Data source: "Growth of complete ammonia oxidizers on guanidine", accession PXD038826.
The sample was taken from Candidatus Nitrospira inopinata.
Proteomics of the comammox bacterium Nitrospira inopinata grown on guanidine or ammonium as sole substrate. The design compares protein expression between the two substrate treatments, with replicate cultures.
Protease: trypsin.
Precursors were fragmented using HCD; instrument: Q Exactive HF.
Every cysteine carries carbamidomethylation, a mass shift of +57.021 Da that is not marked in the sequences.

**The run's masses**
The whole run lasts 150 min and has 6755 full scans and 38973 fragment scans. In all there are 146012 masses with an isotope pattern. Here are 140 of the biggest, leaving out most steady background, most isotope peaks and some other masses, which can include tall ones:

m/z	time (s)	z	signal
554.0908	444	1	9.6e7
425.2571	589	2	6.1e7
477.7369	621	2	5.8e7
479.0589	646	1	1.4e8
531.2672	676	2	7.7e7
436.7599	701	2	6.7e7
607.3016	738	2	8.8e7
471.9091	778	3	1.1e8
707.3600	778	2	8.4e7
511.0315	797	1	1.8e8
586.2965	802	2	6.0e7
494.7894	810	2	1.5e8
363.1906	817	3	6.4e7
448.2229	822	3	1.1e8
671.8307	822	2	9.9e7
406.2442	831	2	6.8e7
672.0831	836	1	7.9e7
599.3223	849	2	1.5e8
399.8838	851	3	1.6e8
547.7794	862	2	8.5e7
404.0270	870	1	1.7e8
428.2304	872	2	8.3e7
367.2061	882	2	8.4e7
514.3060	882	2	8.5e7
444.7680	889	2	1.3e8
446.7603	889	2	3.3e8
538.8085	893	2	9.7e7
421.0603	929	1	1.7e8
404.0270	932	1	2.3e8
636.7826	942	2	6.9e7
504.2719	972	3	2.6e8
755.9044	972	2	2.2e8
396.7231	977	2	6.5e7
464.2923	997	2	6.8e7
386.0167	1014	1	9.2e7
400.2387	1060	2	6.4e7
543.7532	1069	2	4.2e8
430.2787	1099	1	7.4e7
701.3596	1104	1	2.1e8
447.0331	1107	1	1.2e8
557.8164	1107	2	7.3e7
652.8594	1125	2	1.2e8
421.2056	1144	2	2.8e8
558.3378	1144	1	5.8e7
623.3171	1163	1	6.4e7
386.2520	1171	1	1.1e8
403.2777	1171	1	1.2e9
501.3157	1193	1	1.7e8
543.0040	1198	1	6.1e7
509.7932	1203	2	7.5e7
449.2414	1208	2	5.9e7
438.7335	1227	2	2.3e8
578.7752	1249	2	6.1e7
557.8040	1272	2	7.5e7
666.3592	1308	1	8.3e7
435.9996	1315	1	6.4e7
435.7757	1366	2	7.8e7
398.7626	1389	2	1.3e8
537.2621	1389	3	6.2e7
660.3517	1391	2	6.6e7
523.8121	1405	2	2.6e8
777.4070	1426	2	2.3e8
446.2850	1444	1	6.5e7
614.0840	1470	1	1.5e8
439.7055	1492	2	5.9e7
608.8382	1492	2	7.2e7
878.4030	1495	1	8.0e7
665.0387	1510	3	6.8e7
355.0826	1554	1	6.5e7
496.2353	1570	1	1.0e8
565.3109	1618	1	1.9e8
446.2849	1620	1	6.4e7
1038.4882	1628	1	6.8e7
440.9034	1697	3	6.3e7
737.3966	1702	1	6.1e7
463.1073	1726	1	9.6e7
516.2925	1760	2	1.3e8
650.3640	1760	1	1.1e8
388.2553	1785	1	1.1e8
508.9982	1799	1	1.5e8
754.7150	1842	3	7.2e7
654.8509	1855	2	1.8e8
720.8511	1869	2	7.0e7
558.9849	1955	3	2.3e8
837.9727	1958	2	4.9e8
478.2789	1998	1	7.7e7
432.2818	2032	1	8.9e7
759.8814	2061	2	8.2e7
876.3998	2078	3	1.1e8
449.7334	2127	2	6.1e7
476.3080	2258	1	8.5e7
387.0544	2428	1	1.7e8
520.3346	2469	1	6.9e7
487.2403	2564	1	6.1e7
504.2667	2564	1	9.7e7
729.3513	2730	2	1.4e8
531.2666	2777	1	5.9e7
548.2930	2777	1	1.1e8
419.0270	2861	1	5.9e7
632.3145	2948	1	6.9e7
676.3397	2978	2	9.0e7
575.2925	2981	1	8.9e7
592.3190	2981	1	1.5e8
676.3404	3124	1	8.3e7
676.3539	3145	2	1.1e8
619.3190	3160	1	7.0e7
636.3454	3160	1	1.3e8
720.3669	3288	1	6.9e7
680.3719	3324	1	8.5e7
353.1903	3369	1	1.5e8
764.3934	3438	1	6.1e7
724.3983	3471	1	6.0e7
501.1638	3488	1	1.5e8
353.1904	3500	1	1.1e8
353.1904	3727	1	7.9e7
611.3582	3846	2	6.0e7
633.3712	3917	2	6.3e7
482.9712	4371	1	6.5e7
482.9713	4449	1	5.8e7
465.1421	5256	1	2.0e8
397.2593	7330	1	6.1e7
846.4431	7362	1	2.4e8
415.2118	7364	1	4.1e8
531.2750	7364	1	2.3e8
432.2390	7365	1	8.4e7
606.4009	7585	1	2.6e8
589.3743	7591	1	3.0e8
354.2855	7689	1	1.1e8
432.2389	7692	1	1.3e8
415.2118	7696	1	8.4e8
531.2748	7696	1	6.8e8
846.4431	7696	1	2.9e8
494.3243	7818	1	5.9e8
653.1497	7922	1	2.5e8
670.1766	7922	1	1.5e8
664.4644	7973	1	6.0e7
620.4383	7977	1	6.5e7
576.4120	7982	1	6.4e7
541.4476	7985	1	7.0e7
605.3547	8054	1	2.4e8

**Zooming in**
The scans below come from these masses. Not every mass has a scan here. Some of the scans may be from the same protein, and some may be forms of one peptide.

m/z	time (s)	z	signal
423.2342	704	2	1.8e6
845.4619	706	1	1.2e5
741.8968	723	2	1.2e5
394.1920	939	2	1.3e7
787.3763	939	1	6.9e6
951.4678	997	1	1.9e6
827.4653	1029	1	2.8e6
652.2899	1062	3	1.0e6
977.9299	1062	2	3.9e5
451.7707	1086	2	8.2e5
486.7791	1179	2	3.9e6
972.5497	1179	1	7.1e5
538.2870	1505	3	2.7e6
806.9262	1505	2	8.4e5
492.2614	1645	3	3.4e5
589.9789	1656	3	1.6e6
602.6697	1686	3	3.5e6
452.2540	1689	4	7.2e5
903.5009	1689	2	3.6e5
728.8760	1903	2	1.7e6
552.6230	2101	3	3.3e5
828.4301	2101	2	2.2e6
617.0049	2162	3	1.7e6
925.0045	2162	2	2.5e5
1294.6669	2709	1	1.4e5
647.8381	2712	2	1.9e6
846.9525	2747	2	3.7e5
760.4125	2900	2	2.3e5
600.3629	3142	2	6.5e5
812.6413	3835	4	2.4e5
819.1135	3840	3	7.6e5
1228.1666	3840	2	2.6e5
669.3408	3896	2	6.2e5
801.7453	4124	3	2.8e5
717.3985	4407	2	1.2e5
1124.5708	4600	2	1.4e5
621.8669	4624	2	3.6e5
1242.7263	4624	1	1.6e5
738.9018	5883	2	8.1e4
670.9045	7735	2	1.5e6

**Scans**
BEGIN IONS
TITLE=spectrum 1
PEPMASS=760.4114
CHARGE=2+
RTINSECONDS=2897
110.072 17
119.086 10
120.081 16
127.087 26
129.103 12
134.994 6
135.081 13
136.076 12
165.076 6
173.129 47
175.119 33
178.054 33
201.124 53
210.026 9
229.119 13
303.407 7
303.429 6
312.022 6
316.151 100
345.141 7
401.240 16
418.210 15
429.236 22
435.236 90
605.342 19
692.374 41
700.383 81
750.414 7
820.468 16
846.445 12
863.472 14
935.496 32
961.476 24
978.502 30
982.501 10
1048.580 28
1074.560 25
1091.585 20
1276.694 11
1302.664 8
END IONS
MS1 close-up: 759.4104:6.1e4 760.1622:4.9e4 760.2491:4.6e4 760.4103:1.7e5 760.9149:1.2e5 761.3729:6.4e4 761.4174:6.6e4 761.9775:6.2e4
Labelled peaks: y1 +R 175.119; y3 +PY 435.236; y5 +GI 605.342; y6 +S 692.374; y7 +K(carb) 863.472; y8 +D 978.502; y9 +I 1091.585; b2 +SL 201.124; b3 +D 316.151; b4 +I 429.236; y3-NH3 418.210; y7-NH3 846.445; y8-NH3 961.476; y9-NH3 1074.560; y11-NH3 1302.664; a2 173.129; a4 401.240; internal-LD 229.119; immonium Y 136.076
Best candidate: SLDIIDK(carb)SGIPYR - fairly high, 90%

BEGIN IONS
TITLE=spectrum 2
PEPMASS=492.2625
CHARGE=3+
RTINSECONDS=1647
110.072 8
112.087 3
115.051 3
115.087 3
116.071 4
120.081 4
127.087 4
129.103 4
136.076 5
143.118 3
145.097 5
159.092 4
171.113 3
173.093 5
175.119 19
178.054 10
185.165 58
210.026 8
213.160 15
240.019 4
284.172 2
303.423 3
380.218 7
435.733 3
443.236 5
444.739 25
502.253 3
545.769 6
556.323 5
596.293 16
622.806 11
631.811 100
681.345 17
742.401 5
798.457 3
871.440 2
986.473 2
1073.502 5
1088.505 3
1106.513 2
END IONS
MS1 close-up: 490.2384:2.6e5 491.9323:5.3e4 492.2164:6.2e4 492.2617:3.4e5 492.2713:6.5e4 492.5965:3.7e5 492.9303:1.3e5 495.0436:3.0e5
Labelled peaks: y1 +R 175.119; y5(2+) 380.218; y6(2+) +E 444.739; y7(2+) +D 502.253; y8(2+) +S 545.769; y9(2+) +T 596.293; y10(2+) +A 631.811; y11(2+) +V 681.345; b2 +LV 213.160; y3-NH3 443.236; y4-NH3 556.323; y5-NH3 742.401; y6-NH3 871.440; y6-H2O(2+) 435.733; y7-NH3 986.473; y8-NH3 1073.502; y10-H2O(2+) 622.806; a2 185.165; internal-VA-CO 143.118; internal-AT-CO 145.097; internal-VA 171.113; internal-AT 173.093; immonium R-NH3 112.087; immonium W 159.092
Best candidate: LVATSDEWIRER - high, 99%

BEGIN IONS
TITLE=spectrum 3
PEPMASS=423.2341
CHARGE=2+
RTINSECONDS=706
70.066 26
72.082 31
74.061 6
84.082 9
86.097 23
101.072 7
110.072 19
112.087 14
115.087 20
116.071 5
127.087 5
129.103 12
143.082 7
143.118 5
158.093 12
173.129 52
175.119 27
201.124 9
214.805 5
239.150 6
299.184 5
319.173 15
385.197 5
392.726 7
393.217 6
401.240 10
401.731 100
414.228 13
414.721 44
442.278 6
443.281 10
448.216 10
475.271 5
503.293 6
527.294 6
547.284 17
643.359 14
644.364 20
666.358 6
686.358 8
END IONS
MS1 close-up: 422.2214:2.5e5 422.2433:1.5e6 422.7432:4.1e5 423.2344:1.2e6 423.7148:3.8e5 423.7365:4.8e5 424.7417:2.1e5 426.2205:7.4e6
Labelled peaks: y1 +R 175.119; y3 +SG 319.173; y4 +E 448.216; y5 +V 547.284; b1 +(carb)-V 143.082; b2 +R 299.184; b4 +VE 527.294; y1-NH3 158.093; y6-NH3 686.358; a1 115.087; prec-H2O(2+) 414.228; prec-NH3(2+) 414.721; immonium V 72.082; immonium R-NH3 112.087
Best candidate: (carb)-VRVESGR - fairly high, 85%; else anything else - very low, 15%

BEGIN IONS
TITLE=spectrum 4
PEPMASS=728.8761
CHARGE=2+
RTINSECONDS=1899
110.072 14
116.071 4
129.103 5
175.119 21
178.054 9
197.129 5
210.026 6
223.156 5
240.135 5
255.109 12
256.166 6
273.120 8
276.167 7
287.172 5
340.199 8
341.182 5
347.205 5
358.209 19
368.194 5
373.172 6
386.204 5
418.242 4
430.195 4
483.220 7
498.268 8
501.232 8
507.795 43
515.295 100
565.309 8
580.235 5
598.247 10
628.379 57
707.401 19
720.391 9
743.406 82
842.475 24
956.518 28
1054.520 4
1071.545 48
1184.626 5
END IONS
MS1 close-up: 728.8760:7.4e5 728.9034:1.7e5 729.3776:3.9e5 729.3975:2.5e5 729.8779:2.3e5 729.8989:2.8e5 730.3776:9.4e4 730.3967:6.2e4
Labelled peaks: y1 +R 175.119; y2 +T 276.167; y3 +A 347.205; y4 +A 418.242; y5 +P 515.295; y6 +I 628.379; y7 +D 743.406; y8 +V 842.475; y9 +N 956.518; y10 +D 1071.545; y11 +L 1184.626; b4 273.120; b5 +L 386.204; b6 +D 501.232; y5-NH3 498.268; y10-NH3 1054.520; b4-H2O 255.109; b5-H2O 368.194; b6-H2O 483.220; b7-NH3 598.247; a5 358.209; internal-PAA 240.135; internal-PAAT 341.182; internal-SGLD 373.172
Best candidate: AGSGLDNVDIPAATR - high, 99%

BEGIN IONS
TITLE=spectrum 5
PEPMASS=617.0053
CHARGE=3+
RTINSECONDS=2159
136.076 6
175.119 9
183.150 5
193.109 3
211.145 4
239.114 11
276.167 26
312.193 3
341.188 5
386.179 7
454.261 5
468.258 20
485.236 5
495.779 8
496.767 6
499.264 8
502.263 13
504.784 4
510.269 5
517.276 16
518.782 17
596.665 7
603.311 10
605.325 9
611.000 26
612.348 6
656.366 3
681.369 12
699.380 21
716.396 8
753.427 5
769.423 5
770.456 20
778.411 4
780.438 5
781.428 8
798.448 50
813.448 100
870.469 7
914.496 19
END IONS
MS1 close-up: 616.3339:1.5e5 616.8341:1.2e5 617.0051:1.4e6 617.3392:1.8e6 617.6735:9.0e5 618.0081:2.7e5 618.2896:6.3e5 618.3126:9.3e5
Labelled peaks: y1 +R 175.119; y2 +T 276.167; y4 +PE 502.263; y5 +T 603.311; y6 +L 716.396; y7 +P 813.448; y8 +T 914.496; b3 +(carb)-RAD 386.179; b4 +I 499.264; b5 +I 612.348; b6 +S 699.380; b7 +V 798.448; b8(2+) +H 468.258; b9(2+) +T 518.782; y4-NH3 485.236; y9-H2O(2+) 517.276; b6-H2O 681.369; b6-H2O(2+) 341.188; b7-H2O 780.438; b7-NH3 781.428; b9-NH3(2+) 510.269; b14-H2O(2+) 778.411; a7 770.456; prec-H2O(3+) 611.000; internal-PL-CO 183.150; internal-PL 211.145; internal-HT 239.114; internal-TPL 312.193
Best candidate: (carb)-RADIISVHTPLTPETR - fairly high, 85%; else anything else - very low, 15%

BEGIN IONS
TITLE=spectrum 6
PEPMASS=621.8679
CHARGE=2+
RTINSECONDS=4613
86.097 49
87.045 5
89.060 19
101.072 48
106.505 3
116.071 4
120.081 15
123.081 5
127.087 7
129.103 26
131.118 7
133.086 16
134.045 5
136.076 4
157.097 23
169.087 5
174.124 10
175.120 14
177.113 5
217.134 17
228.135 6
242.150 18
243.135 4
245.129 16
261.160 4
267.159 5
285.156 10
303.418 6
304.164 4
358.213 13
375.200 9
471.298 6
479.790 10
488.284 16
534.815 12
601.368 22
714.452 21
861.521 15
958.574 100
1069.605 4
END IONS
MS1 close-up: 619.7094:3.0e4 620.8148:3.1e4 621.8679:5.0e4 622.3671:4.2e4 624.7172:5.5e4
Labelled peaks: y1 +R 175.120; y2 +E 304.164; y3 +A 375.200; y4 +L 488.284; y5 +I 601.368; y6 +L 714.452; y7 +F 861.521; y8 +P 958.574; y8(2+) 479.790; b1 +(carb)-L 157.097; b2 +Q 285.156; y9-NH3 1069.605; y9-H2O(2+) 534.815; a1 129.103; internal-PF-CO 217.134; internal-PF 245.129; internal-FL 261.160; internal-PFL 358.213; internal-PFLI 471.298; immonium L/I 86.097; immonium Q 101.072; immonium F 120.081
Best candidate: (carb)-LQPFLILAER - fairly high, 90%

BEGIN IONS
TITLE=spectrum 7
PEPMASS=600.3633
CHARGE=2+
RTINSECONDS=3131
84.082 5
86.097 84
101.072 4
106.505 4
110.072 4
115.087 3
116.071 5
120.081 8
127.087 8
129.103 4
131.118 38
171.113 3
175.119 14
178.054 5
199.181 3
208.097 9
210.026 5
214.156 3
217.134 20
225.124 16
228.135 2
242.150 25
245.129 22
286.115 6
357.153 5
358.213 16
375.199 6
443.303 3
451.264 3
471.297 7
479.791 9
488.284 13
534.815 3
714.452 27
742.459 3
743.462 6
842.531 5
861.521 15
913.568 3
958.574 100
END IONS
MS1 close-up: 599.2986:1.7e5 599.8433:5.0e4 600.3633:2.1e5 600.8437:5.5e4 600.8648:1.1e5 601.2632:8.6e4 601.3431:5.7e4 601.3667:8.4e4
Compared with scan 6, this peptide measures about 43.01 Da lighter. Shared peaks include that scan's y1, y3, y4, y6, y7, y8 and y8(2+). Shifted by that mass: scan 6's b2 to 242.150.
Labelled peaks: y1 +R 175.119; y3 +AE 375.199; y4 +L 488.284; y6 +LI 714.452; y7 +F 861.521; y8 +P 958.574; y8(2+) 479.791; b2 +LQ 242.150; y9-H2O(2+) 534.815; b2-NH3 225.124; a2 214.156; internal-PF-CO 217.134; internal-PF 245.129; internal-PFL 358.213; internal-PFLI 471.297; immonium L/I 86.097; immonium Q 101.072; immonium F 120.081
Best candidate: LQPFLILAER - fairly high, 95%

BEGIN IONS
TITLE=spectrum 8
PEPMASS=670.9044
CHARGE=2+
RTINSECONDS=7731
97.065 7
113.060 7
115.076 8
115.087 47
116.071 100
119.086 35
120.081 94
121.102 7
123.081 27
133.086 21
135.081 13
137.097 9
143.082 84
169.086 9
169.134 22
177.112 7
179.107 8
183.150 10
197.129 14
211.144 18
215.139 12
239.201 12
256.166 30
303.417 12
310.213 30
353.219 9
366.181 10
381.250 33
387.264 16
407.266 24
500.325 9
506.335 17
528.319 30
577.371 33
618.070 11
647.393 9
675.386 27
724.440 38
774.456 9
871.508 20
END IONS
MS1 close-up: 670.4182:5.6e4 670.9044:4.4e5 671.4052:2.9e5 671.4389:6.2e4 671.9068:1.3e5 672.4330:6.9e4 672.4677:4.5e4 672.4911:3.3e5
Labelled peaks: nothing assigned
Best candidate: unassigned

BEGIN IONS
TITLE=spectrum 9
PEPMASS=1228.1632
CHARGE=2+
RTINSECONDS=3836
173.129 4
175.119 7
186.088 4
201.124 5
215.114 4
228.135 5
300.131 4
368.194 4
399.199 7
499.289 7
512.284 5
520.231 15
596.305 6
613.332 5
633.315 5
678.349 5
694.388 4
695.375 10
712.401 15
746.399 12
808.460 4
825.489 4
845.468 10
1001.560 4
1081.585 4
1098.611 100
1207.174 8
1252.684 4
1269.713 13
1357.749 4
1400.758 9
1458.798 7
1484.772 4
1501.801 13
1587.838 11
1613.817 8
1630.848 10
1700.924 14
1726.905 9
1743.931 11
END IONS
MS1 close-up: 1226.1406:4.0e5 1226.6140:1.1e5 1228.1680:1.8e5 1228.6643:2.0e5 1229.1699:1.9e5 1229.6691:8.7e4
Labelled peaks: y1 +R 175.119; y4 +NCA 520.231; y5 +I 633.315; y6 +L 746.399; y7 +V 845.468; y9 +GV 1001.560; y10 +P 1098.611; y11 +K(carb) 1269.713; y12 +M 1400.758; y13 +T 1501.801; y14 +E 1630.848; y15 +I 1743.931; b2 +SL 201.124; b5 +INA 499.289; b6 +N 613.332; b7 +V 712.401; b8 +I 825.489; y10-NH3 1081.585; y11-NH3 1252.684; y13-NH3 1484.772; y14-NH3 1613.817; y15-NH3 1726.905; b6-NH3 596.305; b7-H2O 694.388; b7-NH3 695.375; b8-NH3 808.460; a2 173.129; internal-NA 186.088; internal-IN 228.135; internal-NAN 300.131; internal-NANV 399.199
Best candidate: SLINANVIETMK(carb)PGVVLINCAR - fairly high, 90%

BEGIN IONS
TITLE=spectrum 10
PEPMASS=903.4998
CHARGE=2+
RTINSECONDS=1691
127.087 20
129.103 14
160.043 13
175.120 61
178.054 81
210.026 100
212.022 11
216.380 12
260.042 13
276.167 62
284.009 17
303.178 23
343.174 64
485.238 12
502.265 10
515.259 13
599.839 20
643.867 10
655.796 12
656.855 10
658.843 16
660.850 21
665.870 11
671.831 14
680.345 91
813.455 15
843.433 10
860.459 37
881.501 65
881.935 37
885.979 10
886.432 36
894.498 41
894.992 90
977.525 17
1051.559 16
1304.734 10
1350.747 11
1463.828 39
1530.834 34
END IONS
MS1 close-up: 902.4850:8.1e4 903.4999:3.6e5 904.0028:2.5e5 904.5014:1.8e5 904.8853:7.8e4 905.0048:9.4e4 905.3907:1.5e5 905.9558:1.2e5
Relative to scan 5, the neutral mass is about 43.01 Da lighter. Shared peaks include that scan's y1, y2, y4 and y7. Moved by the same mass: scan 5's b3 to 343.174.
Labelled peaks: y1 +R 175.120; y2 +T 276.167; y4 +PE 502.265; y7 +PLT 813.455; y9 +HT 1051.559; y12 +ISV 1350.747; y13 +I 1463.828; b3 +RAD 343.174; b12 1304.734; b14 +PE 1530.834; y4-NH3 485.238; b12-H2O(2+) 643.867; prec-H2O(2+) 894.498; prec-NH3(2+) 894.992
Best candidate: RADIISVHTPLTPETR - fairly high, 90%

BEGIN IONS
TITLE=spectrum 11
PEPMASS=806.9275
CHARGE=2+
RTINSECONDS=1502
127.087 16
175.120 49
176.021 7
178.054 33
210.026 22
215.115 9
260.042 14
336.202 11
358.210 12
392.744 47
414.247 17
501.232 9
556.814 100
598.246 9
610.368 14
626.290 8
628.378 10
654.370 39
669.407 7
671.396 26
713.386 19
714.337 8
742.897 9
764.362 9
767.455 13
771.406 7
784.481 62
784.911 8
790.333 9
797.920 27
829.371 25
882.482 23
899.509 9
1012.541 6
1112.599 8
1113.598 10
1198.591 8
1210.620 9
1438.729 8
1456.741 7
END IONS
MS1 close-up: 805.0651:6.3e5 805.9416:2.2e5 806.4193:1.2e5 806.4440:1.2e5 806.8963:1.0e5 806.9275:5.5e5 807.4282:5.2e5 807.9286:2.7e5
Compared with scan 4, this peptide measures about 156.10 Da heavier. Recurring here: scan 4's b6 and y1. Moved by the same mass: scan 4's y5 to 671.396 (y6 here), y6 to 784.481 (y7 here), y7 to 899.509 (y8 here).
Labelled peaks: y1 +R 175.120; y6 671.396; y7 +I 784.481; y8 +D 899.509; y10(2+) +NV 556.814; y14(2+) 742.897; y15(2+) +G 771.406; b6 501.232; b8 +NV 714.337; b9 +D 829.371; b15 1438.729; y6-NH3 654.370; y7-NH3 767.455; y8-NH3 882.482; y11-NH3 1210.620; b7-NH3 598.246; prec-H2O(2+) 797.920
Best candidate: AGSGLDNVDIPAATRR - fairly high, 90%

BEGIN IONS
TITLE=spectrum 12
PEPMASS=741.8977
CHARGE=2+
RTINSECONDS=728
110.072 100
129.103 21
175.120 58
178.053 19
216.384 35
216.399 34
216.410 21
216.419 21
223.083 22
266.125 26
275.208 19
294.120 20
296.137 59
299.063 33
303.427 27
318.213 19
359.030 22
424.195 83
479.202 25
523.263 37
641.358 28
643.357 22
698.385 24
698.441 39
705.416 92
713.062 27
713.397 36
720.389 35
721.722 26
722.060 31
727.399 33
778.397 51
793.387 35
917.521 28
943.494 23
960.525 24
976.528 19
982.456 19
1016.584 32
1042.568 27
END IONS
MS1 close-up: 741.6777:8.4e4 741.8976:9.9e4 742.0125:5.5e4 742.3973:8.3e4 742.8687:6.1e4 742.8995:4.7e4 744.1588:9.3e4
Labelled peaks: y2 +K(carb)K 318.213; y8 960.525; b3 +ASH 296.137; b4 +Q 424.195; b5 +V 523.263; y1-H2O 129.103; y8-NH3 943.494; y9-NH3 1042.568; immonium H 110.072
Best candidate: ASHQVAGTLYHK(carb)K - very low, 35%; else anything else - medium, 65%

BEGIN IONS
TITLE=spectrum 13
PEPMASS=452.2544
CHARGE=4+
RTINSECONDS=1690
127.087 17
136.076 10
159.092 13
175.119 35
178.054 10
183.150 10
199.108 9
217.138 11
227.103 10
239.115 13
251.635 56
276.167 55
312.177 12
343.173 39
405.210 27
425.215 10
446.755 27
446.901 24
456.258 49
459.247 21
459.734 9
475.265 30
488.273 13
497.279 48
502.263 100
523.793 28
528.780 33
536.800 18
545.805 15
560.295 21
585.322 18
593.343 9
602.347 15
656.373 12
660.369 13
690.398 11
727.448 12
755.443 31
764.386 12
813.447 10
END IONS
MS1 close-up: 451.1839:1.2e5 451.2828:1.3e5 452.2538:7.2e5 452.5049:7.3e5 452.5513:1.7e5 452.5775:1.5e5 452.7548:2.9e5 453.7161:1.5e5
The same neutral mass as scan 10, in a different charge state and at about the same time. The peaks in common include scan 10's b3, y1, y2, y4 and y7.
Labelled peaks: y1 +R 175.119; y2 +T 276.167; y3 +E 405.210; y4 +P 502.263; y4(2+) 251.635; y7 +PLT 813.447; b3 +RAD 343.173; b4 +I 456.258; b6 +IS 656.373; b7 +V 755.443; b8(2+) +H 446.755; b9(2+) +T 497.279; b10(2+) +P 545.805; b11(2+) +L 602.347; b9-H2O(2+) 488.273; b10-H2O(2+) 536.800; b11-H2O(2+) 593.343; a7 727.448; internal-TP 199.108; internal-PE 227.103; internal-HT 239.115; internal-SVHT 425.215
Best candidate: RADIISVHTPLTPETR - high, 99%

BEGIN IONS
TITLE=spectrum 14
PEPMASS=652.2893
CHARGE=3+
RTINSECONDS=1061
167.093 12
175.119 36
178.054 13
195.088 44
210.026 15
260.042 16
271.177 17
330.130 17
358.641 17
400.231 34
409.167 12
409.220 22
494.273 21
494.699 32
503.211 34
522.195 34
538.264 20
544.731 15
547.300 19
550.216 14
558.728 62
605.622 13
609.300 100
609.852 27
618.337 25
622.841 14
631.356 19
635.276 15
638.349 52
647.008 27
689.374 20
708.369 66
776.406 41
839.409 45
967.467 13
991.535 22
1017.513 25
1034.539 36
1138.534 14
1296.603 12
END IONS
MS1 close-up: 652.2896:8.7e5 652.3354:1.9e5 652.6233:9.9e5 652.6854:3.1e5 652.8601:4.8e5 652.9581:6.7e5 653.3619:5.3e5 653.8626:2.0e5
Labelled peaks: y1 +R 175.119; y3 +YA 409.220; y4 +E 538.264; y5 +A 609.300; y6 +V 708.369; y7 +M 839.409; y8 +Q 967.467; y10 +GN 1138.534; y12 +GT 1296.603; b2 +HG 195.088; b5 +PDD 522.195; b6(2+) +H 330.130; b7(2+) +G 358.641; b8(2+) +T 409.167; b10(2+) +GN 494.699; b11(2+) +Q 558.728; b11-NH3(2+) 550.216; a2 167.093
Best candidate: HGPDDHGTGNQMVAEYAR - high, 99%

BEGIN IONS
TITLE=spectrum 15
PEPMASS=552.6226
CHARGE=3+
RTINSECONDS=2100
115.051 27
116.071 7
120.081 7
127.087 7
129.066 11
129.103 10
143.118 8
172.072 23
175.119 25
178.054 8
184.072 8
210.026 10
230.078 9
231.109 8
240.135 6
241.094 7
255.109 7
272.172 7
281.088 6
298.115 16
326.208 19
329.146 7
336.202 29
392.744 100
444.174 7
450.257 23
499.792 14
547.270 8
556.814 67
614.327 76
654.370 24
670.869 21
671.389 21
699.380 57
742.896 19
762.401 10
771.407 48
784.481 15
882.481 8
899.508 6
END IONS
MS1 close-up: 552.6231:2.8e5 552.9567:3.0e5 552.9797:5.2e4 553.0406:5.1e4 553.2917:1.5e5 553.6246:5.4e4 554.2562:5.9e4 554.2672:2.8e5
Against scan 11, this peptide measures about 43.01 Da heavier. Shared peaks include that scan's y1, y6, y7, y8, y10(2+), y14(2+) and y15(2+).
Labelled peaks: y1 +R 175.119; y6 671.389; y6(2+) 336.202; y7 +I 784.481; y7(2+) 392.744; y8 +D 899.508; y8(2+) 450.257; y9(2+) +V 499.792; y10(2+) +N 556.814; y11(2+) +D 614.327; y12(2+) +L 670.869; y13(2+) +G 699.380; y14(2+) +S 742.896; y15(2+) +G 771.407; b1 +(carb)-A 115.051; b2 +G 172.072; y6-NH3 654.370; y8-NH3 882.481; y15-H2O(2+) 762.401; b3-H2O 241.094; b4-H2O 298.115; a3 231.109; internal-DN 230.078; internal-PAA 240.135; internal-DNV 329.146; internal-DNVD 444.174
Best candidate: (carb)-AGSGLDNVDIPAATRR - fairly high, 90%

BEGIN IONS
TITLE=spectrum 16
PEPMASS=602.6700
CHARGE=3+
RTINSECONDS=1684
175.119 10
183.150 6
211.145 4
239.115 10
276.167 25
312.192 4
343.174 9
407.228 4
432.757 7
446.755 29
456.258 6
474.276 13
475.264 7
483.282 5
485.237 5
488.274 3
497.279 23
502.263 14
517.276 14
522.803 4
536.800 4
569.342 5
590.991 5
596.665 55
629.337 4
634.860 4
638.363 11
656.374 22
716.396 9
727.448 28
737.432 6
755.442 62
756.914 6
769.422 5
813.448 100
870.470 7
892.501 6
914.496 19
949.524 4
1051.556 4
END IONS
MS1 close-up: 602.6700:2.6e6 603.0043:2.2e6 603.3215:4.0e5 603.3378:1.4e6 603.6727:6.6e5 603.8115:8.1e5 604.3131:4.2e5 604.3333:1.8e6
The same neutral mass as scan 13, in a different charge state and at about the same time. Shared peaks include scan 13's b6, b7, b8(2+), b9(2+), y1, y2, y4 and y7.
Labelled peaks: y1 +R 175.119; y2 +T 276.167; y4 +PE 502.263; y6 +LT 716.396; y7 +P 813.448; y7(2+) 407.228; y8 +T 914.496; y9 +H 1051.556; b3 +RAD 343.174; b4 +I 456.258; b5 +I 569.342; b6 +S 656.374; b7 +V 755.442; b8 +H 892.501; b8(2+) 446.755; b9(2+) +T 497.279; y4-NH3 485.237; y9-H2O(2+) 517.276; b6-H2O 638.363; b7-H2O 737.432; b9-H2O(2+) 488.274; b10-H2O(2+) 536.800; b14-H2O(2+) 756.914; a7 727.448; prec-H2O(3+) 596.665; internal-PL-CO 183.150; internal-PL 211.145; internal-HT 239.115; internal-TPL 312.192
Best candidate: RADIISVHTPLTPETR - high, 99%

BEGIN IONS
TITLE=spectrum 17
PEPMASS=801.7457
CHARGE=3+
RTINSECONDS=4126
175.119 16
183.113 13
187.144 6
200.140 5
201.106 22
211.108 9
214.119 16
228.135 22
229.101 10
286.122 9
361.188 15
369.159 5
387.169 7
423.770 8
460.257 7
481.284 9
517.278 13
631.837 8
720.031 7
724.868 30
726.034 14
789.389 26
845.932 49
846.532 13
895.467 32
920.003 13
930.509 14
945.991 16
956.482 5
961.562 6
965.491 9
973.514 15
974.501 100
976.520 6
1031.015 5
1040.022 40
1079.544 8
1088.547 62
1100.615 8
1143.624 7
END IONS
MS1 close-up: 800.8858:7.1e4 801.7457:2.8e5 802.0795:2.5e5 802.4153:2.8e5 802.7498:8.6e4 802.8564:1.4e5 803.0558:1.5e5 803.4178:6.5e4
Labelled peaks: y1 +R 175.119; y7 846.532; y7(2+) 423.770; y8 +D 961.562; y8(2+) 481.284; y10(2+) +WD 631.837; y12(2+) +GE 724.868; y13(2+) +E 789.389; y14(2+) +L 845.932; y15(2+) +V 895.467; y16(2+) +T 945.991; y17(2+) +G 974.501; y18(2+) +M 1040.022; y19(2+) +P 1088.547; y19(3+) 726.034; b2 +LN 228.135; y17-H2O(2+) 965.491; y18-H2O(2+) 1031.015; y19-H2O(2+) 1079.544; b2-NH3 211.108; a2 200.140; internal-PM-CO 201.106; internal-PM 229.101; internal-PMG 286.122; internal-PMGT 387.169
Best candidate: LNPMGTVLEGEWDDVFAVVRR - high, 99%

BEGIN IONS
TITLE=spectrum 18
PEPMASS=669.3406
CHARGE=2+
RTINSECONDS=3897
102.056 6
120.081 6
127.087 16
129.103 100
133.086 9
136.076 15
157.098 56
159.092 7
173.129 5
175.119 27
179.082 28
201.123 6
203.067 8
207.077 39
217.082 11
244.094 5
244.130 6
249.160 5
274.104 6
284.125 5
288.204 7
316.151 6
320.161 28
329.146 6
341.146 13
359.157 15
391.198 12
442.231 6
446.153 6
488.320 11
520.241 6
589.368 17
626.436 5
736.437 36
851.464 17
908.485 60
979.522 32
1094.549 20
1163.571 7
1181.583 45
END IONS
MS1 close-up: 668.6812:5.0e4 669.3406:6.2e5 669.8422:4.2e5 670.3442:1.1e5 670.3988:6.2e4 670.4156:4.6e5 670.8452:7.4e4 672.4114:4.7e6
Labelled peaks: y1 +R 175.119; y2 +I 288.204; y4 +SL 488.320; y5 +T 589.368; y6 +F 736.437; y7 +D 851.464; y8 +G 908.485; y9 +A 979.522; y10 +D 1094.549; y11 +S 1181.583; b1 +(carb)-I 157.098; b2 +S 244.130; b3 +D 359.157; b3-H2O 341.146; a1 129.103; internal-SL-CO 173.129; internal-SL 201.123; internal-SD 203.067; internal-DAG 244.094; internal-SDA 274.104; immonium F 120.081
Best candidate: (carb)-ISDAGDFTSLIR - fairly high, 85%; else anything else - very low, 15%

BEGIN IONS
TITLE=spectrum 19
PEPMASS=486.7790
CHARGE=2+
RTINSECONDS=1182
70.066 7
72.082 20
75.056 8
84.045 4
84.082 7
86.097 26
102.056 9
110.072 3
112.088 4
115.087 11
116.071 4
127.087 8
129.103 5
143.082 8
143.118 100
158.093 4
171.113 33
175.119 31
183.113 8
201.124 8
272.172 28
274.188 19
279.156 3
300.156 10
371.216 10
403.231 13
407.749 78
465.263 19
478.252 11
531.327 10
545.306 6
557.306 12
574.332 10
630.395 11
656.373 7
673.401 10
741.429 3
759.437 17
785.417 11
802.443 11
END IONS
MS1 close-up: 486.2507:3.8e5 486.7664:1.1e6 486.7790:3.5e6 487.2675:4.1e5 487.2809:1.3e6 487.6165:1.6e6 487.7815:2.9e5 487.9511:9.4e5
Labelled peaks: y1 +R 175.119; y2 +V 274.188; y3 +E 403.231; y4 +K(carb) 574.332; y5 +V 673.401; y6 +E 802.443; b2 +GI 171.113; b3 +E 300.156; y1-NH3 158.093; y4-NH3 557.306; y4-NH3(2+) 279.156; y5-NH3 656.373; y6-NH3 785.417; a2 143.118; immonium V 72.082; immonium E-H2O 84.045; immonium L/I 86.097; immonium E 102.056; immonium R-NH3 112.088
Best candidate: GIEVK(carb)EVR - fairly high, 90%

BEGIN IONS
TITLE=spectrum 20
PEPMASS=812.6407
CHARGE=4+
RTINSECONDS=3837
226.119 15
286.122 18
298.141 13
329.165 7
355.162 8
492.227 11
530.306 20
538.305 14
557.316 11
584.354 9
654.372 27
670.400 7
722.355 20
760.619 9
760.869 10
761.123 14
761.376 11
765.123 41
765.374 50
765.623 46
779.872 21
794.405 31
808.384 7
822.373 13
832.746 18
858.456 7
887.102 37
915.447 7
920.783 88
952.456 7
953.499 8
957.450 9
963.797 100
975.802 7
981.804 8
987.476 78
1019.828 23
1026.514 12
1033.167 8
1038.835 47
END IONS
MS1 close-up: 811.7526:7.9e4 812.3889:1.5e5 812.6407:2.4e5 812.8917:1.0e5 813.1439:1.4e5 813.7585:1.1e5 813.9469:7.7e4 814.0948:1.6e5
Labelled peaks: y4 492.227; y8 952.456; y12(2+) 722.355; y16(2+) 957.450; y19(3+) +IVR 761.376; y20(3+) +V 794.405; y21(3+) +D 832.746; y22(3+) +Y 887.102; y23(3+) +T 920.783; y24(3+) +E 963.797; y25(3+) +A 987.476; y26(3+) +P 1019.828; y26(4+) 765.123; y27(3+) +G 1038.835; b3 +MGP 286.122; internal-GPA 226.119; internal-PAE 298.141; internal-GPAE 355.162; y26(4+) iso1 765.374; y26(4+) iso2 765.623
Best candidate: MGPAETYDVIVRPEEDRAYTIFAEAMDR as its M+2 isotope - high, 99%

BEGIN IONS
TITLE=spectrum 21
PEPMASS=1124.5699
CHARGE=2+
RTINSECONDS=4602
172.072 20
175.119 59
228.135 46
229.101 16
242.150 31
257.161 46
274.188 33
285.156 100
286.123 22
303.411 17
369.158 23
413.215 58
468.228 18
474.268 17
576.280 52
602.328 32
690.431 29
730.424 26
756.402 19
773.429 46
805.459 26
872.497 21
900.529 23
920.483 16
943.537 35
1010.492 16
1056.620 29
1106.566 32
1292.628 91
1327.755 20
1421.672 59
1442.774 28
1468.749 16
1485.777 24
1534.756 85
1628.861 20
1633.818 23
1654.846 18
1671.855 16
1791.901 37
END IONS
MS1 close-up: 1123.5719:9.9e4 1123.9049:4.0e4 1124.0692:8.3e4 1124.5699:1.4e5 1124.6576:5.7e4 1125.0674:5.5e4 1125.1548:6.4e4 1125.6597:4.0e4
Labelled peaks: y1 +R 175.119; y2 +V 274.188; y6 690.431; y7 +D 805.459; y8 +D 920.483; y9 +W 1106.566; y11 +GE 1292.628; y12 +E 1421.672; y13 +L 1534.756; y14 +V 1633.818; y16 +GT 1791.901; y18(2+) +PM 1010.492; b2 +LN 228.135; y2-NH3 257.161; internal-PM 229.101; internal-PMG 286.123
Best candidate: LNPMGTVLEGEWDDVFAVVR as its M+1 isotope - high, 99%

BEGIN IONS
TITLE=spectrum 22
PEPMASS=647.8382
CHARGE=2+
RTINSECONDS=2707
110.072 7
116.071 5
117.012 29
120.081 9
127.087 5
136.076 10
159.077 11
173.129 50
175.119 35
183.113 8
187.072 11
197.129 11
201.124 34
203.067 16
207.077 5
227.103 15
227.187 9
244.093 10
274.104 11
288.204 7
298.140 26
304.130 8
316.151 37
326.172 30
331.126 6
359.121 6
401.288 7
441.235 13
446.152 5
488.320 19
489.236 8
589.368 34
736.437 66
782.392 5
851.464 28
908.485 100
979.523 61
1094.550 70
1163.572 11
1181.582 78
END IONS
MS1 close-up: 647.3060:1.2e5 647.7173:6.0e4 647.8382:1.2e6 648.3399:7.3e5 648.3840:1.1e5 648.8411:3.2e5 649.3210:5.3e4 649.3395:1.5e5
Against scan 18, the neutral mass is about 43.00 Da lighter. The peaks in common include scan 18's y4, y5, y6, y7, y8, y9, y10 and y11. Moved by the same mass: that scan's b2 to 201.124, b3 to 316.151.
Labelled peaks: y1 +R 175.119; y2 +I 288.204; y3 +L 401.288; y4 +S 488.320; y5 +T 589.368; y6 +F 736.437; y7 +D 851.464; y8 +G 908.485; y9 +A 979.523; y10 +D 1094.550; y11 +S 1181.582; b2 +IS 201.124; b3 +D 316.151; y11-H2O 1163.572; b2-H2O 183.113; b3-H2O 298.140; a2 173.129; internal-DA-CO 159.077; internal-DA 187.072; internal-SD 203.067; internal-DAG 244.093; internal-SDA 274.104; internal-SDAG 331.126; internal-DAGD 359.121; immonium F 120.081
Best candidate: ISDAGDFTSLIR - high, 99%

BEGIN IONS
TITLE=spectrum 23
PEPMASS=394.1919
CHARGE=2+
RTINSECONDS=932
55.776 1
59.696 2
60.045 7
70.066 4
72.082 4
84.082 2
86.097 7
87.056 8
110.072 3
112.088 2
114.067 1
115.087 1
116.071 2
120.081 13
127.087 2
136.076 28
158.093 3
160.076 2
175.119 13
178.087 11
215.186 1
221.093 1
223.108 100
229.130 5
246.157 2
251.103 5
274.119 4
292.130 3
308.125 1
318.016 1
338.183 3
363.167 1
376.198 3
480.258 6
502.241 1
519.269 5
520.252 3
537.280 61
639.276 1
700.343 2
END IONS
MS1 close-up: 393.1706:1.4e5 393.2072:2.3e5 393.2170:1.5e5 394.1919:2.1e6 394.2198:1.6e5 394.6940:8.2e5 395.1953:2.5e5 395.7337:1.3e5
Labelled peaks: y1 +R 175.119; y2 +A 246.157; y4 +SF 480.258; y5 +G 537.280; y6 +Y 700.343; b2 +SY 251.103; b3 +G 308.125; y1-NH3 158.093; y2-NH3 229.130; y3-NH3 376.198; y5-H2O 519.269; y5-NH3 520.252; a1 60.045; a2 223.108; internal-YG 221.093; internal-GSF-H2O 274.119; internal-GSF 292.130; internal-GSFA 363.167; immonium R-NH3 112.088; immonium F 120.081; immonium Y 136.076
Best candidate: SYGSFAR - high, 98%

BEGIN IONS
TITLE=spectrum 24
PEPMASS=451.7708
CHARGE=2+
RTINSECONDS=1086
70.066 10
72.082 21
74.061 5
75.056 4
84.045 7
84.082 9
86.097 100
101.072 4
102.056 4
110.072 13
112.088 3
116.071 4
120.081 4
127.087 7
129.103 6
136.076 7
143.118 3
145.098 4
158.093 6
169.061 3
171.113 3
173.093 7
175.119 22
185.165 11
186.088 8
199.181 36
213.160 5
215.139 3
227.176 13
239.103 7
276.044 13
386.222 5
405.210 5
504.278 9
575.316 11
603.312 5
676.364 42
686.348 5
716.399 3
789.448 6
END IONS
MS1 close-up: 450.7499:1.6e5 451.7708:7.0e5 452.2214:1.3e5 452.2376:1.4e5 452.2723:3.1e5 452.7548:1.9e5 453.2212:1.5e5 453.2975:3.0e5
Labelled peaks: y1 +R 175.119; y3 +TE 405.210; y4 +V 504.278; y5 +A 575.316; y6 +T 676.364; y7 +L 789.448; b2 +IL 227.176; y1-NH3 158.093; y7-H2O(2+) 386.222; a2 199.181; internal-AV-CO 143.118; internal-TA-CO 145.098; internal-AV 171.113; internal-TA 173.093; internal-LT 215.139; immonium V 72.082; immonium T 74.061; immonium E-H2O 84.045; immonium L/I 86.097; immonium E 102.056; immonium R-NH3 112.088
Best candidate: ILTAVTER - high, 99%

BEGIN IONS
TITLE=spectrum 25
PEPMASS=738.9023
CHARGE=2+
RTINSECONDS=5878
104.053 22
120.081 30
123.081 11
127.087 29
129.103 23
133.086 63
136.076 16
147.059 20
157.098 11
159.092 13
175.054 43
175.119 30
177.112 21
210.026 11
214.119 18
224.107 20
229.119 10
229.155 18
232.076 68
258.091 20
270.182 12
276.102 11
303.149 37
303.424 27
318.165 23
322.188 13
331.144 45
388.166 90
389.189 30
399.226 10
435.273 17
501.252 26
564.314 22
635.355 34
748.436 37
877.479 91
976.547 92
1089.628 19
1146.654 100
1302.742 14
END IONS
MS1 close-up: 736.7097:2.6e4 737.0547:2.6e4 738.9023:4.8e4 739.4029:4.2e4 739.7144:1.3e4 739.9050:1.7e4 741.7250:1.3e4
Labelled peaks: y1 +R 175.119; y2 +F 322.188; y3 +L 435.273; y4 +E 564.314; y5 +A 635.355; y6 +L 748.436; y7 +E 877.479; y8 +V 976.547; y9 +L 1089.628; y10 +G 1146.654; y12 +GV 1302.742; b1 +(carb)-M 175.054; b2 +G 232.076; b3 +V 331.144; b4 +G 388.166; b5 +L 501.252; a1 147.059; a3 303.149; internal-GV-CO 129.103; internal-GV 157.098; internal-GVG 214.119; internal-VE 229.119; internal-VGL 270.182; internal-GLVE 399.226; immonium M 104.053; immonium F 120.081
Best candidate: (carb)-MGVGLVELAELFR - fairly high, 90%

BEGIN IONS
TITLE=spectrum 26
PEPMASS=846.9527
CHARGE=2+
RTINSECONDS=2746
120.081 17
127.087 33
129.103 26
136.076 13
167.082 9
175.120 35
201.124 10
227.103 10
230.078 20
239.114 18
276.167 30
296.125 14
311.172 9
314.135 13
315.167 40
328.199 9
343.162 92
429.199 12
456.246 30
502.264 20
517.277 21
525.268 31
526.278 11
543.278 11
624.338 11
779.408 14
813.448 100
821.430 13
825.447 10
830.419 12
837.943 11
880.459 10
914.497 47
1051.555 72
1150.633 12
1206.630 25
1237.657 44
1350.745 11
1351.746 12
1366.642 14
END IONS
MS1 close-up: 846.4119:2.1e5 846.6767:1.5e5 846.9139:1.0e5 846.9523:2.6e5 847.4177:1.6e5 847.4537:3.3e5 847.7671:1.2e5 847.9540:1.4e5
Relative to scan 5, this peptide measures about 156.10 Da lighter. The peaks in common include scan 5's y1, y2, y4, y7 and y8. Moved by the same mass: scan 5's b3 to 230.078 (b2 here), b4 to 343.162 (b3 here), b5 to 456.246 (b4 here), b6 to 543.278 (b5 here).
Labelled peaks: y1 +R 175.120; y2 +T 276.167; y4 +PE 502.264; y7 +PLT 813.448; y8 +T 914.497; y9 +H 1051.555; y9(2+) 526.278; y10 +V 1150.633; y11 +S 1237.657; y12 +I 1350.745; b2 +(carb)-AD 230.078; b3 +I 343.162; b4 +I 456.246; b5 +S 543.278; b7 +VH 779.408; b8 +T 880.459; y9-H2O(2+) 517.277; b5-H2O 525.268; b6-H2O 624.338; a3 315.167; prec-H2O(2+) 837.943; internal-IS 201.124; internal-PE 227.103; internal-HT 239.114; internal-TPET 429.199; y12 iso1 1351.746
Best candidate: (carb)-ADIISVHTPLTPETR - fairly high, 85%; else anything else - very low, 15%

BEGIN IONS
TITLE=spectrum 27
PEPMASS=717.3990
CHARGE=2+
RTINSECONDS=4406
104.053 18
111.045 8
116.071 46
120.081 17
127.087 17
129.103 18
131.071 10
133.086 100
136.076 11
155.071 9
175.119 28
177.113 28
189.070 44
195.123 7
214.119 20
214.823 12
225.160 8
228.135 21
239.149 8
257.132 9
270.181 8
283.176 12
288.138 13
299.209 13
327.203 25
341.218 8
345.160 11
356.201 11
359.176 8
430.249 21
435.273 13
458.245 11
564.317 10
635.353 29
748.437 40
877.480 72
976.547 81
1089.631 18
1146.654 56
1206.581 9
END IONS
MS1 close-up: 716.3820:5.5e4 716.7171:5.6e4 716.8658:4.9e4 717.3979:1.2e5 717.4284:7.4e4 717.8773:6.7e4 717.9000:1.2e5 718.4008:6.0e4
Relative to scan 25, this peptide measures about 43.01 Da lighter. Recurring here: that scan's y3, y4, y5, y6, y7, y8, y9 and y10. Moved by the same mass: scan 25's b2 to 189.070, b3 to 288.138, b4 to 345.160, b5 to 458.245.
Labelled peaks: y1 +R 175.119; y3 +LF 435.273; y4 +E 564.317; y5 +A 635.353; y6 +L 748.437; y7 +E 877.480; y8 +V 976.547; y9 +L 1089.631; y10 +G 1146.654; b2 +MG 189.070; b3 +V 288.138; b4 +G 345.160; b5 +L 458.245; a5 430.249; internal-GVG 214.119; internal-VGL 270.181; internal-GVGL 327.203; immonium M 104.053; immonium F 120.081
Best candidate: MGVGLVELAELFR - high, 99%

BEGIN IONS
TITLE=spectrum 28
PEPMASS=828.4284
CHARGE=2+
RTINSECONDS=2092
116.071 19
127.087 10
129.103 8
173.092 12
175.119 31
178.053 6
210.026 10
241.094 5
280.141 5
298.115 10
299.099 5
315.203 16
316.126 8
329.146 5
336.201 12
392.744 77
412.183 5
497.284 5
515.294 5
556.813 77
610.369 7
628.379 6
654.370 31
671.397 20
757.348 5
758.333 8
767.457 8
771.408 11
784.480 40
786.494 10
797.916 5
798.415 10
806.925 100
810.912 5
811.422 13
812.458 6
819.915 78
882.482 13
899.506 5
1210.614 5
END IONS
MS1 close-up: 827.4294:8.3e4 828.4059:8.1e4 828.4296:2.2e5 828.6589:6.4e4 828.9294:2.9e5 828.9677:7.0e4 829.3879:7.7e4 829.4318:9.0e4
Labelled peaks: y1 +R 175.119; y6 671.397; y7 +I 784.480; y8 +D 899.506; y10(2+) +NV 556.813; y15(2+) 771.408; b4 316.126; b8 757.348; y6-NH3 654.370; y7-NH3 767.457; y8-NH3 882.482; y11-NH3 1210.614; b3-H2O 241.094; b4-H2O 298.115; prec-NH3(2+) 819.915; internal-AT 173.092; internal-DNV 329.146; internal-PAATR 497.284
Best candidate: (carb)-AGSGLDNVDIPAATRR - low, 40%; else anything else - low, 60%

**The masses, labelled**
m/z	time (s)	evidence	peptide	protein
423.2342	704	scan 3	(carb)-VRVESGR	serA
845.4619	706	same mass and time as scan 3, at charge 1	(carb)-VRVESGR	serA
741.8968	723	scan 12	ASHQVAGTLYHK(carb)K (only a guess)	serA, if the peptide is right
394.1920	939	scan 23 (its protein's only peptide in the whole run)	SYGSFAR	Heat shock protein, Hsp20 family (A0A0S4KQ63) (rests on one peptide)
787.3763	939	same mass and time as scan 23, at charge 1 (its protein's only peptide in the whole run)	SYGSFAR	Heat shock protein, Hsp20 family (A0A0S4KQ63) (rests on one peptide)
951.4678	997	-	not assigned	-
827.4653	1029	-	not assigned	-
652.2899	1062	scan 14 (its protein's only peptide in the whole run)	HGPDDHGTGNQMVAEYAR	copA (rests on one peptide)
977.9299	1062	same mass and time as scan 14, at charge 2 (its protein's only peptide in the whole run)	HGPDDHGTGNQMVAEYAR	copA (rests on one peptide)
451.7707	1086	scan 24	ILTAVTER	fabH
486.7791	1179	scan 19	GIEVK(carb)EVR	serA
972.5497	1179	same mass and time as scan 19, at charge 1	GIEVK(carb)EVR	serA
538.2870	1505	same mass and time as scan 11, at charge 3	AGSGLDNVDIPAATRR	serA
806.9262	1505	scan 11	AGSGLDNVDIPAATRR	serA
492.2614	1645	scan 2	LVATSDEWIRER	fabH
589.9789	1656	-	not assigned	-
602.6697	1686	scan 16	RADIISVHTPLTPETR	serA
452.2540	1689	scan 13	RADIISVHTPLTPETR	serA
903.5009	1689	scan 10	RADIISVHTPLTPETR	serA
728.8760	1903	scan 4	AGSGLDNVDIPAATR	serA
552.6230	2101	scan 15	(carb)-AGSGLDNVDIPAATRR	serA
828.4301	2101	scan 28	(carb)-AGSGLDNVDIPAATRR (only a guess)	serA, if the peptide is right
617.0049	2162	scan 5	(carb)-RADIISVHTPLTPETR	serA
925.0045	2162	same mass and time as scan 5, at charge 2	(carb)-RADIISVHTPLTPETR	serA
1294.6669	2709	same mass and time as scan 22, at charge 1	ISDAGDFTSLIR	serA
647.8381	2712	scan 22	ISDAGDFTSLIR	serA
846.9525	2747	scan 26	(carb)-ADIISVHTPLTPETR	serA
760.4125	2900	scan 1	SLDIIDK(carb)SGIPYR	Thiamine-binding protein domain-containing protein (A0A0S4L1H6)
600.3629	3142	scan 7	LQPFLILAER	serA
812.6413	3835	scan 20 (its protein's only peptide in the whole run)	MGPAETYDVIVRPEEDRAYTIFAEAMDR as its M+2 isotope	copA (rests on one peptide)
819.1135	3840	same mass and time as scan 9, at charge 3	SLINANVIETMK(carb)PGVVLINCAR	serA
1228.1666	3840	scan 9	SLINANVIETMK(carb)PGVVLINCAR	serA
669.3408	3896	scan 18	(carb)-ISDAGDFTSLIR	serA
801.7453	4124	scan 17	LNPMGTVLEGEWDDVFAVVRR	Thiamine-binding protein domain-containing protein (A0A0S4L1H6)
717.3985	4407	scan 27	MGVGLVELAELFR	serA
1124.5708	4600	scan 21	LNPMGTVLEGEWDDVFAVVR as its M+1 isotope	Thiamine-binding protein domain-containing protein (A0A0S4L1H6)
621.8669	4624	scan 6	(carb)-LQPFLILAER	serA
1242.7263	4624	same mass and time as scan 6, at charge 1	(carb)-LQPFLILAER	serA
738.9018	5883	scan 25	(carb)-MGVGLVELAELFR	serA
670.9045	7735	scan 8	not assigned	-

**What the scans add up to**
- Scans 1, 17 and 21: 3 peptides of Thiamine-binding protein domain-containing protein (NITINOP_2886, A0A0S4L1H6, Candidatus Nitrospira). These scans cover residues 24-57 of its 102 residues.
- Scans 2 and 24: 2 peptides of Beta-ketoacyl-[acyl-carrier-protein] synthase III (fabH, A0A0S4KSC0, Candidatus Nitrospira). These scans cover residues 25-36 and 259-266 of its 326 residues.
- Scans 3, 4, 5, 6, 7, 9, 10, 11, 13, 15, 16, 18, 19, 22, 25, 26 and 27: 10 peptides of D-3-phosphoglycerate dehydrogenase (serA, A0A0S4KUY6, Candidatus Nitrospira). These scans cover residues 80-95, 190-240, 334-343 and 405-431 of its 537 residues. Scans 12 and 28 may belong here too.
- Scans 14 and 20: 2 peptides of Copper resistance protein A (copA, A0A0S4KUM0, Candidatus Nitrospira). These scans cover residues 326-353 and 453-470 of its 630 residues.